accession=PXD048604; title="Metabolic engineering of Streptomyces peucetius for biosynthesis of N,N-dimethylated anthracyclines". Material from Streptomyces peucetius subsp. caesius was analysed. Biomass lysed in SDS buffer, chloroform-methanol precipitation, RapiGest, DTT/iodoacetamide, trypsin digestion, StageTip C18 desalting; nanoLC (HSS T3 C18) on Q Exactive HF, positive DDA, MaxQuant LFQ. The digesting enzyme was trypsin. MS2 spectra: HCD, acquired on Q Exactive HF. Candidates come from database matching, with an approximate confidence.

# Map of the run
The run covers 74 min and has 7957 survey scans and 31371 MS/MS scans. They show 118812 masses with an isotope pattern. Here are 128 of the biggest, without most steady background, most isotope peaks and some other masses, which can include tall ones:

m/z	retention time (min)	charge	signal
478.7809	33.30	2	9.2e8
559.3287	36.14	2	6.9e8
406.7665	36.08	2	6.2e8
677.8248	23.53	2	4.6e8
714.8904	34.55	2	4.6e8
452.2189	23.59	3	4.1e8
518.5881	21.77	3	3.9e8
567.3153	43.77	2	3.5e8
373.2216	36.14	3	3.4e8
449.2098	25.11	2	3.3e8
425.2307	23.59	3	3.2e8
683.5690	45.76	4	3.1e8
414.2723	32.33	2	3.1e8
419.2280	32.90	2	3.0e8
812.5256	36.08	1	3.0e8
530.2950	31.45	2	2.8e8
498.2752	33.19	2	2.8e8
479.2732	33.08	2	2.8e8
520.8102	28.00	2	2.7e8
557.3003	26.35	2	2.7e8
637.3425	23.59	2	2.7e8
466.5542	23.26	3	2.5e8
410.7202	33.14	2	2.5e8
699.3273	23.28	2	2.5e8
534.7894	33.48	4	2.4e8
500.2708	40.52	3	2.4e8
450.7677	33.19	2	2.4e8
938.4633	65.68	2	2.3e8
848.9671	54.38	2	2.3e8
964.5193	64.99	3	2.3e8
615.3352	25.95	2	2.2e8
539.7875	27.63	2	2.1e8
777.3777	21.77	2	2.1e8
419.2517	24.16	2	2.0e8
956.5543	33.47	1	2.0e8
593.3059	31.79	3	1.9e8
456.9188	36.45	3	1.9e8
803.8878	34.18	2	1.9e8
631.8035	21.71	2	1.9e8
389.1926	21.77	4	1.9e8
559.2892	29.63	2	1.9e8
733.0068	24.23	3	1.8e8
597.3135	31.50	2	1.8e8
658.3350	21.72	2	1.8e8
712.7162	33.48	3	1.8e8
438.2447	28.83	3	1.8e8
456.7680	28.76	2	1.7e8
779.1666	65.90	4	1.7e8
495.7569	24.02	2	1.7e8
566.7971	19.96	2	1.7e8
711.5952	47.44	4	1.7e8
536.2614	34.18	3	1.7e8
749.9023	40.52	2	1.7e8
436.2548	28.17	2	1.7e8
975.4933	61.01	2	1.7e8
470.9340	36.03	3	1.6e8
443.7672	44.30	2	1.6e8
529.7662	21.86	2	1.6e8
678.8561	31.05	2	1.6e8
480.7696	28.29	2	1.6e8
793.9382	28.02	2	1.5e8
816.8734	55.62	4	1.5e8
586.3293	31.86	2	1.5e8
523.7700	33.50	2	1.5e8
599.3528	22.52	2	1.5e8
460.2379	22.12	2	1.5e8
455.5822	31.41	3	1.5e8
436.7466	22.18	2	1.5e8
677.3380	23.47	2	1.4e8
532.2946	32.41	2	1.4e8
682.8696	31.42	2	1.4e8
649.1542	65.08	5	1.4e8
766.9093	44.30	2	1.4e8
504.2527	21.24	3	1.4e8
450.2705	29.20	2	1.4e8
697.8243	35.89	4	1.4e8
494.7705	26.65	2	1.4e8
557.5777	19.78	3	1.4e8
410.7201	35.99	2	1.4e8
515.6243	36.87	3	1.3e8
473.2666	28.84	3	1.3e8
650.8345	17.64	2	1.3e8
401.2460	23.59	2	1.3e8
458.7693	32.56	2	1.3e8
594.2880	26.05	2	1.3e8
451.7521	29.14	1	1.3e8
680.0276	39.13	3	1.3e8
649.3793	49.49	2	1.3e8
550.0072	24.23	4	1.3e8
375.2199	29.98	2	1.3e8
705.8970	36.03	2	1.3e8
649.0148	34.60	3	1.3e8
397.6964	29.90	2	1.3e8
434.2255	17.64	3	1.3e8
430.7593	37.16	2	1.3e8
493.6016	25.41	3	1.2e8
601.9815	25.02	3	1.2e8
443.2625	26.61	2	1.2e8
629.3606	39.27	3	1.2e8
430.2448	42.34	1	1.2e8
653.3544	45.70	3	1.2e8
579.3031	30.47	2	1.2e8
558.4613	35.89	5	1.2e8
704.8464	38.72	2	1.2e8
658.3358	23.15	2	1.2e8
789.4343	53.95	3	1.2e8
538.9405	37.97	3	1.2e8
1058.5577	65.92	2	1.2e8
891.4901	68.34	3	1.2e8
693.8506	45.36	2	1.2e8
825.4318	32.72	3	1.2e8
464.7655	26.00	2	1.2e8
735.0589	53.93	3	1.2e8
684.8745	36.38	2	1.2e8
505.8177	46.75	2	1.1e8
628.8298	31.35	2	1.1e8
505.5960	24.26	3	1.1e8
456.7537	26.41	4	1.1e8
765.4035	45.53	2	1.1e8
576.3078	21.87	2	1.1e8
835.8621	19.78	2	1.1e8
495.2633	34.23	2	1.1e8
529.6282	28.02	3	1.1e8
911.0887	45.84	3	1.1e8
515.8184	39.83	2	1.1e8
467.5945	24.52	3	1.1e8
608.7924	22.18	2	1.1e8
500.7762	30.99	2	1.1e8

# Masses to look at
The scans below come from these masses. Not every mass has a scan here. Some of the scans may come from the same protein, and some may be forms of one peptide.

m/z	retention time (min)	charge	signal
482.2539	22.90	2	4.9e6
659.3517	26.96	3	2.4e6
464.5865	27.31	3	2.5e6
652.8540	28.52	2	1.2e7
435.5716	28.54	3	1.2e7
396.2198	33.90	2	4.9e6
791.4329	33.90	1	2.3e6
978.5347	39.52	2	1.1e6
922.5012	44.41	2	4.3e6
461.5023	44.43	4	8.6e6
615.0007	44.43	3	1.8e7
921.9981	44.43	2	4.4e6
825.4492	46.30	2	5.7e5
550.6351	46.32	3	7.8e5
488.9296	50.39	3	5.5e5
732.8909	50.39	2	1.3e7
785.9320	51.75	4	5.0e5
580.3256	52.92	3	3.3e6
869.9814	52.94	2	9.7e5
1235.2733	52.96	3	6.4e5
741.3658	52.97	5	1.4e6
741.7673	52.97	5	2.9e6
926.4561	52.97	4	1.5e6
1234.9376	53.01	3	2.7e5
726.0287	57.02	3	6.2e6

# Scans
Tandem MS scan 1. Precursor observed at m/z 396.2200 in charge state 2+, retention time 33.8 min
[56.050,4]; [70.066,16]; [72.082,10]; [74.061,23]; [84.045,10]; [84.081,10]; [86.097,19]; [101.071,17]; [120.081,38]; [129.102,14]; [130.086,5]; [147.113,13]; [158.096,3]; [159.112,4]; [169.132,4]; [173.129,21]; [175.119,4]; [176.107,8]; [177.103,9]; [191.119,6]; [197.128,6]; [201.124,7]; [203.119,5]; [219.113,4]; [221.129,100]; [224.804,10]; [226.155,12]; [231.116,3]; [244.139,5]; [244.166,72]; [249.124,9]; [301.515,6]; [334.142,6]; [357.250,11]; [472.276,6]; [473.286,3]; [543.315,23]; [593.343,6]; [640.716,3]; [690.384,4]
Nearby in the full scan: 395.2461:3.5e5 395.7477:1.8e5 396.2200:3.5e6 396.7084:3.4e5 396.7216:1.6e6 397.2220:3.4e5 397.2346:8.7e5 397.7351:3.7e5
Annotation: 70.066 (immonium P), 74.061 (a1), 84.081 (immonium K-NH3), 86.097 (immonium L/I), 120.081 (immonium F), 129.102 (y1-H2O), 130.086 (y1-NH3), 147.113 (y1), 191.119 (internal-FA-CO), 219.113 (internal-FA), 221.129 (a2), 226.155 (y2-H2O), 231.116 (b2-H2O), 244.166 (y2), 249.124 (b2), 334.142 (internal-FAD), 357.250 (y3), 472.276 (y4), 543.315 (y5), 690.384 (y6)
Candidate: TFADLPK [99%]
Source protein: Adenylosuccinate synthetase (purA, A0ABY6IC84)

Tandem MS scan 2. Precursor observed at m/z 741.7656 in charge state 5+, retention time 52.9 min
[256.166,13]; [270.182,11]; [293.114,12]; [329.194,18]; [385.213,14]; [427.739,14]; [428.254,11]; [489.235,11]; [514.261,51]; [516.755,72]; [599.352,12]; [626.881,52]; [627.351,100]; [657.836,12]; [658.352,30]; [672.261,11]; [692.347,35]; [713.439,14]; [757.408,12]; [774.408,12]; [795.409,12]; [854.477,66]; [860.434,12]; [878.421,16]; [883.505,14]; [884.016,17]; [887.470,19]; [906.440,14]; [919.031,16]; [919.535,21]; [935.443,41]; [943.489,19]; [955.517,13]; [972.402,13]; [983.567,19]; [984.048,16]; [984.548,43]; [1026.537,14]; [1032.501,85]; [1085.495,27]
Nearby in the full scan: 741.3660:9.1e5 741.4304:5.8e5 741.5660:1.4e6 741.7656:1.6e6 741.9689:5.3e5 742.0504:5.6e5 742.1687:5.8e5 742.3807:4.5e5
Annotation: 293.114 (internal-YE), 385.213 (b3), 489.235 (internal-PVYE), 514.261 (b4), 516.755 (y9 2+), 599.352 (a5), 627.351 (b5), 672.261 (internal-PGWSED), 692.347 (y6), 878.421 (y7), 887.470 (b7), 935.443 (y8), 1032.501 (y9)
Candidate: RVEELPYSQTDFHHAKPVYEMLPGWSEDITK selected as M+2 [85%]
Source protein: Adenylosuccinate synthetase (purA, A0ABY6IC84)

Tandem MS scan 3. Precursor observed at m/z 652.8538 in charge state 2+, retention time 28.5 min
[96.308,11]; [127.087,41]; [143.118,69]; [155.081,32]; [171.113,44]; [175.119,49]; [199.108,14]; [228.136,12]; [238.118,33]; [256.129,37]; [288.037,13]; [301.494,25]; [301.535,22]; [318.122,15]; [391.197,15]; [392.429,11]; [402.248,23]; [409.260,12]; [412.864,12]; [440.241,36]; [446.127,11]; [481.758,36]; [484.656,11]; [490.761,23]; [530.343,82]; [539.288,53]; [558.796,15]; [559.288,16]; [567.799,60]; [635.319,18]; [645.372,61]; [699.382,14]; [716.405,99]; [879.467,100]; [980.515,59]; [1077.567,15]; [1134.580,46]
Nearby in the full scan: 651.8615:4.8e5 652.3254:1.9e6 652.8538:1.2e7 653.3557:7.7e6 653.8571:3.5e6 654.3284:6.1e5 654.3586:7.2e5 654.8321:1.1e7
Annotation: 127.087 (internal-GP-CO), 143.118 (a2), 155.081 (internal-GP), 171.113 (b2), 175.119 (y1), 199.108 (internal-PT), 228.136 (b3), 238.118 (internal-GPT-H2O), 256.129 (internal-GPT), 402.248 (y3), 440.241 (y7 2+), 481.758 (y8-H2O 2+), 490.761 (y8 2+), 530.343 (y4), 539.288 (y9 2+), 558.796 (y10-H2O 2+), 559.288 (y10-NH3 2+), 567.799 (y10 2+), 645.372 (y5), 699.382 (y6-NH3), 716.405 (y6), 879.467 (y7), 980.515 (y8), 1077.567 (y9), 1134.580 (y10)
Candidate: GIGPTYADKINR [99%]
Source protein: Adenylosuccinate synthetase (purA, A0ABY6IC84)

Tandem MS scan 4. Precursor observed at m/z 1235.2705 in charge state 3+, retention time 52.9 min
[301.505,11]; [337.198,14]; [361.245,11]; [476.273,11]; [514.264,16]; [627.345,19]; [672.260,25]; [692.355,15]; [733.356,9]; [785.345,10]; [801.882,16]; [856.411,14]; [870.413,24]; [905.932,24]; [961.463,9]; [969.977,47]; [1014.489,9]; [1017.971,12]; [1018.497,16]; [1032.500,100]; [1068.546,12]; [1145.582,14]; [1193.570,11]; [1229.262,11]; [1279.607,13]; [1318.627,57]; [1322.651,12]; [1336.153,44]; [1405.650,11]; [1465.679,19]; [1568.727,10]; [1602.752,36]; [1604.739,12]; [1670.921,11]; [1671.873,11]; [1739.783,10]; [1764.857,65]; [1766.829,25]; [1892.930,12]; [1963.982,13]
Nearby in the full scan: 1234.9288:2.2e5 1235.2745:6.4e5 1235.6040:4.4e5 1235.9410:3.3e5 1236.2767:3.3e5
Annotation: 337.198 (internal-HAK), 361.245 (y3), 476.273 (y4), 514.264 (b4), 627.345 (b5), 672.260 (internal-PGWSED), 692.355 (y6), 733.356 (b12 2+), 801.882 (b13 2+), 870.413 (b14 2+), 905.932 (b15 2+), 961.463 (b16-NH3 2+), 969.977 (b16 2+), 1014.489 (y9-H2O), 1018.497 (b17 2+), 1032.500 (y9), 1145.582 (y10), 1229.262 (precursor-NH3 3+), 1279.607 (b21 2+), 1318.627 (b11), 1336.153 (b22 2+), 1405.650 (y12), 1465.679 (b12), 1568.727 (y13), 1602.752 (b13), 1764.857 (y15), 1892.930 (y16), 1963.982 (y17)
Candidate: RVEELPYSQTDFHHAKPVYEMLPGWSEDITK selected as M+1 [99%]
Source protein: Adenylosuccinate synthetase (purA, A0ABY6IC84)

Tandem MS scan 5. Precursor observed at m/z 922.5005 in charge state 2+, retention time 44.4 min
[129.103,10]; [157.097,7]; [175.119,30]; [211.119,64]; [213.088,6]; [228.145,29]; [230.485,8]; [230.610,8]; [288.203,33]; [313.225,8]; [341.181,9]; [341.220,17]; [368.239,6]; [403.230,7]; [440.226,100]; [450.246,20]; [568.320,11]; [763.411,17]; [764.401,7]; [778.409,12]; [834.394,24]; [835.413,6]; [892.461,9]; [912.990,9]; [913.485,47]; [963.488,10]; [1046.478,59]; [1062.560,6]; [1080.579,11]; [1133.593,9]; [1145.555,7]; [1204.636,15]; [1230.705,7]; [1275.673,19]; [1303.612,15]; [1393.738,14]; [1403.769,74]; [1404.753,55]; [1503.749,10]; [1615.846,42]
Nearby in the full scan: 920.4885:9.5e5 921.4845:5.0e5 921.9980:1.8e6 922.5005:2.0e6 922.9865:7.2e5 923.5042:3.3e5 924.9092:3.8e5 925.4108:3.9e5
Annotation: 175.119 (y1), 211.119 (b2-NH3), 213.088 (internal-PD), 228.145 (b2), 341.181 (internal-PDK), 440.226 (b4), 450.246 (y3), 568.320 (b5), 763.411 (y6), 764.401 (b8-NH3), 892.461 (y7), 912.990 (precursor-H2O 2+), 913.485 (precursor-NH3 2+), 963.488 (y8), 1062.560 (y9), 1080.579 (b11), 1133.593 (y10), 1204.636 (y11), 1275.673 (y12), 1393.738 (b14), 1403.769 (y13), 1615.846 (y15)
Candidate: ARPDKAAAVAELAEQFR selected as M+1 [99%]

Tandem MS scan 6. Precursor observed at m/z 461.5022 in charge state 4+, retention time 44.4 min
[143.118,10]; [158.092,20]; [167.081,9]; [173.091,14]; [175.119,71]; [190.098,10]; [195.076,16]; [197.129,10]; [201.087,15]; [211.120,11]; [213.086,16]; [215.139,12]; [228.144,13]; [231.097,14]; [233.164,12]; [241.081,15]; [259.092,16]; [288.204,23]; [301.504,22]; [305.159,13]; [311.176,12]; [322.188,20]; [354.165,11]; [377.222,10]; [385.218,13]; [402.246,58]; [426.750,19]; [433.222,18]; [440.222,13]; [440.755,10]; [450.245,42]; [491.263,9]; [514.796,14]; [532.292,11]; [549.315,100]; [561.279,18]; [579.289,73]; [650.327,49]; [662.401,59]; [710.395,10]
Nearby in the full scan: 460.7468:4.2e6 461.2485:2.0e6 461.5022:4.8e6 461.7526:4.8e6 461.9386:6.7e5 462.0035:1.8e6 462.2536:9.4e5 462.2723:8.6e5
Annotation: 158.092 (y1-NH3), 173.091 (internal-AE-CO), 175.119 (y1), 201.087 (internal-AE), 211.120 (b2-NH3), 213.086 (internal-PD), 228.144 (b2), 305.159 (y2-NH3), 311.176 (b6-H2O 2+), 322.188 (y2), 433.222 (y3-NH3), 440.222 (b4), 440.755 (b9 2+), 450.245 (y3), 561.279 (y4-H2O), 579.289 (y4), 650.327 (y5), 710.395 (b7)
Candidate: ARPDKAAAVAELAEQFR [99%]

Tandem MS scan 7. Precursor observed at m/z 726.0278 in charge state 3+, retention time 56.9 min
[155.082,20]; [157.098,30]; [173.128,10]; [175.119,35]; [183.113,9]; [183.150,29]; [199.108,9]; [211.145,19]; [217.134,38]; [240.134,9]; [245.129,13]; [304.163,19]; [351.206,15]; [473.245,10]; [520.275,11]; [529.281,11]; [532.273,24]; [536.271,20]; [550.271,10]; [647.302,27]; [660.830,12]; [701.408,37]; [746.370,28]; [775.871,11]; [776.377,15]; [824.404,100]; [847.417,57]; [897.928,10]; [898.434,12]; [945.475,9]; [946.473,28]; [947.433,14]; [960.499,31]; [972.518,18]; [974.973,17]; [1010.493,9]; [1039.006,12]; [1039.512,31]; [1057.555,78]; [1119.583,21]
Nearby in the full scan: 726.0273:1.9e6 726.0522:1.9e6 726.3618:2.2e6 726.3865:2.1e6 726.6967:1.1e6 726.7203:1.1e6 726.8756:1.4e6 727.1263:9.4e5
Annotation: 157.098 (b2), 175.119 (y1), 351.206 (y6 2+), 473.245 (y8 2+), 529.281 (b6), 660.830 (y11 2+), 701.408 (y6), 775.871 (y13 2+), 776.377 (y13 2+ 13C), 824.404 (y14 2+), 897.928 (y15 2+), 898.434 (y15 2+ 13C), 945.475 (y8), 946.473 (y16 2+), 974.973 (y17 2+), 1010.493 (y18 2+), 1039.006 (y19 2+)
Candidate: VGAGPFPTELFDEDGEALRR [99%]
Source protein: Adenylosuccinate synthetase (purA, A0ABY6IC84)

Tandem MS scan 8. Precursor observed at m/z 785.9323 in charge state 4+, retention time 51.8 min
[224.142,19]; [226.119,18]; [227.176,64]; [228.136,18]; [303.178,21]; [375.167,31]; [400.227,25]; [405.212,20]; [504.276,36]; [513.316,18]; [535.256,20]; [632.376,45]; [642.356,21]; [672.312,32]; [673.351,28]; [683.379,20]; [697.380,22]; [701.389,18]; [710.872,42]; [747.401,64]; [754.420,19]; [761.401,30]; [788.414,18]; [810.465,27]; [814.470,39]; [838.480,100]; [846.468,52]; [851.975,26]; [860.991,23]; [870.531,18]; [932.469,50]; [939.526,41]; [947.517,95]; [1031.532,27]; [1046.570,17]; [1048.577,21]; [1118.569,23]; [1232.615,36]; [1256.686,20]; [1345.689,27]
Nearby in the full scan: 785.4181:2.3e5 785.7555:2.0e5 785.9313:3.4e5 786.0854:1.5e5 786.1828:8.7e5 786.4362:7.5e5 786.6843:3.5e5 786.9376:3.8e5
Annotation: 227.176 (internal-LL), 375.167 (internal-PYN), 405.212 (y3), 504.276 (y4), 632.376 (y5), 683.379 (b7-H2O), 697.380 (b14 2+), 701.389 (b7), 710.872 (y12 2+), 747.401 (y6), 761.401 (y13 2+), 810.465 (b16 2+), 814.470 (b8), 846.468 (y7), 851.975 (b17-H2O 2+), 860.991 (b17 2+), 947.517 (y8), 1046.570 (y9), 1256.686 (b13)
Candidate: GVDTSKLLISGNAHLITPYNVTVDKVTER [65%] / GVDTSKLLISGNAHIITPYNVTVDKVTER [25%]
Source protein: Adenylosuccinate synthetase (purA, A0ABY6IC84)

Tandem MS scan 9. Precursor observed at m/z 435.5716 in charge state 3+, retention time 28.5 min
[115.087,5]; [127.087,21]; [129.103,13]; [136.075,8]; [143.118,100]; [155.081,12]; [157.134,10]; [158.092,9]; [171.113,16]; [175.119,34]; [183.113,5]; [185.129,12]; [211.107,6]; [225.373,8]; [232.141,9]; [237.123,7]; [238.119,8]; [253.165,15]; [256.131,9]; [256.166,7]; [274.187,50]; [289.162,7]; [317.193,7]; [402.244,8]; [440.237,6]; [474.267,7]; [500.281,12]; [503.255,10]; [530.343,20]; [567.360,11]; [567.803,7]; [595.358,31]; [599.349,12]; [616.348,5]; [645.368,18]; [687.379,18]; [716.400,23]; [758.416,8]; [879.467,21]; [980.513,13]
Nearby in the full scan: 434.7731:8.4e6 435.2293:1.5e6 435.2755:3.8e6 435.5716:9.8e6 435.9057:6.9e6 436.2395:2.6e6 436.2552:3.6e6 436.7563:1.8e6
The same neutral mass as scan 3, in a different charge state and at about the same time. Shared peaks include scan 3's y3, y4, y5, y6, y7, y7 2+, y8 and y10 2+.
Annotation: 127.087 (internal-GP-CO), 136.075 (immonium Y), 143.118 (a2), 155.081 (internal-GP), 158.092 (y1-NH3), 171.113 (b2), 175.119 (y1), 238.119 (internal-GPT-H2O), 256.131 (internal-GPT), 289.162 (y2), 402.244 (y3), 440.237 (y7 2+), 530.343 (y4), 567.803 (y10 2+), 645.368 (y5), 716.400 (y6), 879.467 (y7), 980.513 (y8)
Candidate: GIGPTYADKINR [99%]
Source protein: Adenylosuccinate synthetase (purA, A0ABY6IC84)

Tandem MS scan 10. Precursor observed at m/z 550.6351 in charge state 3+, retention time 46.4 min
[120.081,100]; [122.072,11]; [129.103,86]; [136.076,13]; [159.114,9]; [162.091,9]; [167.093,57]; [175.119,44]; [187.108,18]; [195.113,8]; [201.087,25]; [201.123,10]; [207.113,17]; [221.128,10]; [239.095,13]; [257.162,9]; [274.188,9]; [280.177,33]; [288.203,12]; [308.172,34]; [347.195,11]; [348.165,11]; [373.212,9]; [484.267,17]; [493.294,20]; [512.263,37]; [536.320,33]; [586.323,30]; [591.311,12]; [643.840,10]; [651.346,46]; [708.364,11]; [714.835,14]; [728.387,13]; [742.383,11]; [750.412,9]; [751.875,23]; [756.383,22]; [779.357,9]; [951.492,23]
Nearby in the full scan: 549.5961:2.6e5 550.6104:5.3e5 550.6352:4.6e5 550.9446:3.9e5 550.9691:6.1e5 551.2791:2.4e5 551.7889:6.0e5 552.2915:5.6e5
Annotation: 120.081 (b3-H2O 2+), 136.076 (immonium Y), 175.119 (y1), 257.162 (b3), 274.188 (y2), 536.320 (y4), 586.323 (b6), 651.346 (y5), 750.412 (y6), 951.492 (y9)
Candidate: GKATDLLGGSVDYVVR [99%]
Source protein: Adenylosuccinate synthetase (purA, A0ABY6IC84)

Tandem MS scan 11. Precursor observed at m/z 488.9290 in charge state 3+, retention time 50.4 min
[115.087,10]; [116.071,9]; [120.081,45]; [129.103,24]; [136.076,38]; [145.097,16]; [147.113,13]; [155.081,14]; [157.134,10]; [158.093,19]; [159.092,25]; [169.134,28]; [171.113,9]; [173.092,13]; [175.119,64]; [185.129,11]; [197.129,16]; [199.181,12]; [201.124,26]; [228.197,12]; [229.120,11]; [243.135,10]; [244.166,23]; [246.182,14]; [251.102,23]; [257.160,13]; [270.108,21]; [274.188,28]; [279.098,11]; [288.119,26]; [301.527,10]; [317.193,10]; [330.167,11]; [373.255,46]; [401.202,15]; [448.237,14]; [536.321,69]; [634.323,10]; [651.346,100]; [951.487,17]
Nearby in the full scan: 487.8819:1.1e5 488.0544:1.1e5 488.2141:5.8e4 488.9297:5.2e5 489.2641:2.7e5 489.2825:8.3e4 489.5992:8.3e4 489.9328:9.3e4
Against scan 10, this peptide measures about 185.12 Da lighter. Recurring here: scan 10's y1, y2, y4, y5 and y9. Shifted by that mass: scan 10's b6 to 401.202 (b4 here).
Annotation: 136.076 (immonium Y), 145.097 (a2), 155.081 (b2-H2O), 158.093 (y1-NH3), 171.113 (internal-LG), 173.092 (b2), 175.119 (y1), 201.124 (internal-DL-CO), 229.120 (internal-DL), 251.102 (internal-DY-CO), 257.160 (y2-NH3), 270.108 (b3-H2O), 274.188 (y2), 279.098 (internal-DY), 288.119 (b3), 330.167 (internal-TDL), 373.255 (y3), 401.202 (b4), 536.321 (y4), 634.323 (y5-NH3), 651.346 (y5), 951.487 (y9)
Candidate: ATDLLGGSVDYVVR [99%]
Source protein: Adenylosuccinate synthetase (purA, A0ABY6IC84)

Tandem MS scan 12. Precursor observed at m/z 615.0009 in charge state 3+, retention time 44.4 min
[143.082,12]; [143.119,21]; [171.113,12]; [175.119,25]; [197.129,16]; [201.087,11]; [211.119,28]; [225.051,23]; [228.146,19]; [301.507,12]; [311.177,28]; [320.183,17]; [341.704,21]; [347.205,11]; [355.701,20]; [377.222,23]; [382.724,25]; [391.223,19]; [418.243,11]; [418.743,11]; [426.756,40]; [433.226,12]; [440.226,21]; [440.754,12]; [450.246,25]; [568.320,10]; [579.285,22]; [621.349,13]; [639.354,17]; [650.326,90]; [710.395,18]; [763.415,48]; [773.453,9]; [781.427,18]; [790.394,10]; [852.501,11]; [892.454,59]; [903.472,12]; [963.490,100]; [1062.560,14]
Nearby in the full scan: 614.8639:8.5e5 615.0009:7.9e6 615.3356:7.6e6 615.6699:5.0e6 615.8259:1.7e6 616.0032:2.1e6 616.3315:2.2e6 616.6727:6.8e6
The same neutral mass as scan 6, in a different charge state and at about the same time. Shared peaks include that scan's b2, b4, b7, b9 2+, y1, y3, y4 and y5.
Annotation: 143.082 (internal-AA), 143.119 (internal-AV-CO), 171.113 (internal-AV), 175.119 (y1), 201.087 (internal-AE), 211.119 (b2-NH3), 228.146 (b2), 311.177 (b6-H2O 2+), 320.183 (b6 2+), 355.701 (b7 2+), 391.223 (b8 2+), 440.226 (b4), 440.754 (b9 2+), 450.246 (y3), 568.320 (b5), 579.285 (y4), 621.349 (b6-H2O), 639.354 (b6), 650.326 (y5), 710.395 (b7), 763.415 (y6), 781.427 (b8), 892.454 (y7), 963.490 (y8), 1062.560 (y9)
Candidate: ARPDKAAAVAELAEQFR [99%]

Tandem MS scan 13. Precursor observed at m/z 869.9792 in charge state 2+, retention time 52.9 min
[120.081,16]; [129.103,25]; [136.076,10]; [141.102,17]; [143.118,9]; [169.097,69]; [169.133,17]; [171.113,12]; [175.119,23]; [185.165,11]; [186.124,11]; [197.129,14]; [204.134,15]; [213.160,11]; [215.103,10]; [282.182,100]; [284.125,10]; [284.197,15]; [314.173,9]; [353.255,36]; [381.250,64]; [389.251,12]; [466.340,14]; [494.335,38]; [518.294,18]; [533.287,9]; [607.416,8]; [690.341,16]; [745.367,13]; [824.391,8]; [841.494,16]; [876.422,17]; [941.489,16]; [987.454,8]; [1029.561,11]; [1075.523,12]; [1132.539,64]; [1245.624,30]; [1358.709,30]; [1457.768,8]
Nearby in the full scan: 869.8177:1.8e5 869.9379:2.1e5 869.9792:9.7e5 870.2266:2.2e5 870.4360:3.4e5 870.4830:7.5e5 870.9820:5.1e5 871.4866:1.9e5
Annotation: 129.103 (y1-H2O), 141.102 (a2), 143.118 (internal-LG-CO), 169.097 (b2), 171.113 (internal-LG), 185.165 (internal-LV-CO), 186.124 (y2-H2O), 204.134 (y2), 213.160 (internal-LV), 282.182 (b3), 284.197 (internal-ALV), 353.255 (a4), 381.250 (b4), 389.251 (y4), 466.340 (a5), 494.335 (b5), 518.294 (y5), 607.416 (b6), 690.341 (y7), 876.422 (y8), 987.454 (y9-NH3), 1075.523 (y10), 1132.539 (y11), 1245.624 (y12), 1358.709 (y13), 1457.768 (y14)
Candidate: PALVLLGAQWGDEGKGK [99%]
Source protein: Adenylosuccinate synthetase (purA, A0ABY6IC84)

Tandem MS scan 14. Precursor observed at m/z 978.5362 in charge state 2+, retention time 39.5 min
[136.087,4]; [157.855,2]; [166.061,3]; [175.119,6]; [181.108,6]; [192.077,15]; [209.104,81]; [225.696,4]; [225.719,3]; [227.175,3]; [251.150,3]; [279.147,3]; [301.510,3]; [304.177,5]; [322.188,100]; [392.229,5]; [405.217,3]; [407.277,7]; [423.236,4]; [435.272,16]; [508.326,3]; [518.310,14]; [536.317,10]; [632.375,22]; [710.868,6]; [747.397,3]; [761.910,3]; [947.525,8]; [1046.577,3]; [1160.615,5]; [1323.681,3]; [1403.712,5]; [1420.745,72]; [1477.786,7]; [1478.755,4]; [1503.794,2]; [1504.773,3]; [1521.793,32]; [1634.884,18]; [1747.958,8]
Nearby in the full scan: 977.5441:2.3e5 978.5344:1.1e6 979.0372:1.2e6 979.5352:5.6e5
Annotation: 175.119 (y1), 181.108 (a2), 209.104 (b2), 227.175 (internal-LI), 251.150 (internal-HL), 304.177 (b3-H2O), 322.188 (b3), 405.217 (y3), 407.277 (a4), 435.272 (b4), 508.326 (a5), 518.310 (b5-H2O), 536.317 (b5), 632.375 (y5), 710.868 (y12 2+), 747.397 (y6), 947.525 (y8), 1046.577 (y9), 1160.615 (y10), 1323.681 (y11), 1403.712 (y12-NH3), 1420.745 (y12), 1503.794 (y13-H2O), 1504.773 (y13-NH3), 1521.793 (y13), 1634.884 (y14), 1747.958 (y15)
Candidate: AHLITPYNVTVDKVTER [70%] / AHIITPYNVTVDKVTER [30%]
Source protein: Adenylosuccinate synthetase (purA, A0ABY6IC84)

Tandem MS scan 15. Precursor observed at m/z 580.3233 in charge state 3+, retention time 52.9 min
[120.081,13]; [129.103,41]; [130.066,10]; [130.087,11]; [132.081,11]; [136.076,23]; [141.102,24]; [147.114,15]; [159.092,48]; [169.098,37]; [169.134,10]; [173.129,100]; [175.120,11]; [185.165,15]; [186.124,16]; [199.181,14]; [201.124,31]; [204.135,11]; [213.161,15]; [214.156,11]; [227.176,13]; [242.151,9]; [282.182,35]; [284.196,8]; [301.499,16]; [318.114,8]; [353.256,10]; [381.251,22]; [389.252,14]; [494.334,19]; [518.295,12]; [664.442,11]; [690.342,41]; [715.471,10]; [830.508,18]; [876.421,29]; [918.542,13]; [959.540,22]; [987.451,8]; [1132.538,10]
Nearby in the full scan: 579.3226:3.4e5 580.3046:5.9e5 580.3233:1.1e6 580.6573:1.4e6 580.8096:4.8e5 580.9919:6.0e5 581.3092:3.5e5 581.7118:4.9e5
Same neutral mass as scan 13, at another charge and at about the same time. Shared peaks include that scan's b4, b5, y2, y4, y5, y7, y8 and y11.
Annotation: 129.103 (y1-H2O), 130.087 (y1-NH3), 141.102 (a2), 147.114 (y1), 159.092 (immonium W), 169.098 (b2), 185.165 (internal-LV-CO), 186.124 (y2-H2O), 199.181 (internal-LL-CO), 204.135 (y2), 213.161 (internal-LV), 227.176 (internal-LL), 242.151 (internal-LGA), 282.182 (b3), 284.196 (internal-ALV), 353.256 (a4), 381.251 (b4), 389.252 (y4), 494.334 (b5), 518.295 (y5), 664.442 (b7), 690.342 (y7), 876.421 (y8), 987.451 (y9-NH3), 1132.538 (y11)
Candidate: PALVLLGAQWGDEGKGK [99%]
Source protein: Adenylosuccinate synthetase (purA, A0ABY6IC84)

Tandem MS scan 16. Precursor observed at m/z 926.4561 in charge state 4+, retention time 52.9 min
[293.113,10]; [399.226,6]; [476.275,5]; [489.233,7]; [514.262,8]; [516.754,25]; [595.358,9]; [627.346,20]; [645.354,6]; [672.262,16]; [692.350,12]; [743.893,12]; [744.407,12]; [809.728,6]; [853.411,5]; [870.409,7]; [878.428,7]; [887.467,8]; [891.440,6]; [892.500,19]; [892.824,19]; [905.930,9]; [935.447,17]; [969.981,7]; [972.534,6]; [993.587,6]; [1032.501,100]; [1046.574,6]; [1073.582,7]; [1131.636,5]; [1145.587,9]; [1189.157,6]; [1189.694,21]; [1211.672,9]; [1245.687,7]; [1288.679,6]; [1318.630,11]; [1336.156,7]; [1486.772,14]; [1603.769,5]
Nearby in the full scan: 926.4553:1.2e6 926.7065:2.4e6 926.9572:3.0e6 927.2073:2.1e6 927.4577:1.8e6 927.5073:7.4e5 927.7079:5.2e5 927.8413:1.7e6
Annotation: 293.113 (internal-YE), 476.275 (y4), 489.233 (internal-PVYE), 514.262 (b4), 516.754 (y9 2+), 627.346 (b5), 672.262 (internal-PGWSED), 692.350 (y6), 809.728 (b20 3+), 853.411 (b21 3+), 870.409 (b14 2+), 878.428 (y7), 887.467 (b7), 905.930 (b15 2+), 935.447 (y8), 969.981 (b16 2+), 1032.501 (y9), 1145.587 (y10), 1318.630 (b11), 1336.156 (b22 2+)
Candidate: RVEELPYSQTDFHHAKPVYEMLPGWSEDITK [90%]
Source protein: Adenylosuccinate synthetase (purA, A0ABY6IC84)

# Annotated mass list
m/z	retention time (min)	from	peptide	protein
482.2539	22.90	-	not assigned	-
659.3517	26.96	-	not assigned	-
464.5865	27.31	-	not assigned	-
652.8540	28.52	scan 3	GIGPTYADKINR	purA
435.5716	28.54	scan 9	GIGPTYADKINR	purA
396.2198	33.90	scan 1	TFADLPK	purA
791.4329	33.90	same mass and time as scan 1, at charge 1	TFADLPK	purA
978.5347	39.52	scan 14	AHLITPYNVTVDKVTER (I or L uncertain)	purA
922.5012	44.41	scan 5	ARPDKAAAVAELAEQFR selected as M+1	-
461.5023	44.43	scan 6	ARPDKAAAVAELAEQFR	-
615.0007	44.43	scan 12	ARPDKAAAVAELAEQFR	-
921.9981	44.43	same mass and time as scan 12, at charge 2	ARPDKAAAVAELAEQFR	-
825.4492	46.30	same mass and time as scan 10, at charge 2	GKATDLLGGSVDYVVR	purA
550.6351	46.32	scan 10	GKATDLLGGSVDYVVR	purA
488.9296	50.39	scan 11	ATDLLGGSVDYVVR	purA
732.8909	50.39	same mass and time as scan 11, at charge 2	ATDLLGGSVDYVVR	purA
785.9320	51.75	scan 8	GVDTSKLLISGNAHLITPYNVTVDKVTER (I or L uncertain)	purA
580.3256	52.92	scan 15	PALVLLGAQWGDEGKGK	purA
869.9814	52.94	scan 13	PALVLLGAQWGDEGKGK	purA
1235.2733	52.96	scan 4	RVEELPYSQTDFHHAKPVYEMLPGWSEDITK selected as M+1	purA
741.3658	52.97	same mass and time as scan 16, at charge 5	RVEELPYSQTDFHHAKPVYEMLPGWSEDITK	purA
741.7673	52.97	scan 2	RVEELPYSQTDFHHAKPVYEMLPGWSEDITK selected as M+2	purA
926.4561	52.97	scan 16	RVEELPYSQTDFHHAKPVYEMLPGWSEDITK	purA
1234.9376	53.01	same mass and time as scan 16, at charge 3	RVEELPYSQTDFHHAKPVYEMLPGWSEDITK	purA
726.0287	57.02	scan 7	VGAGPFPTELFDEDGEALRR	purA

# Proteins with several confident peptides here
- Scans 1, 2, 3, 4, 7, 8, 9, 10, 11, 13, 14, 15 and 16: 9 peptides of Adenylosuccinate synthetase (purA, A0ABY6IC84). These scans cover residues 2-32, 90-118, 131-142, 272-291, 352-382 and 385-391 of its 427 residues.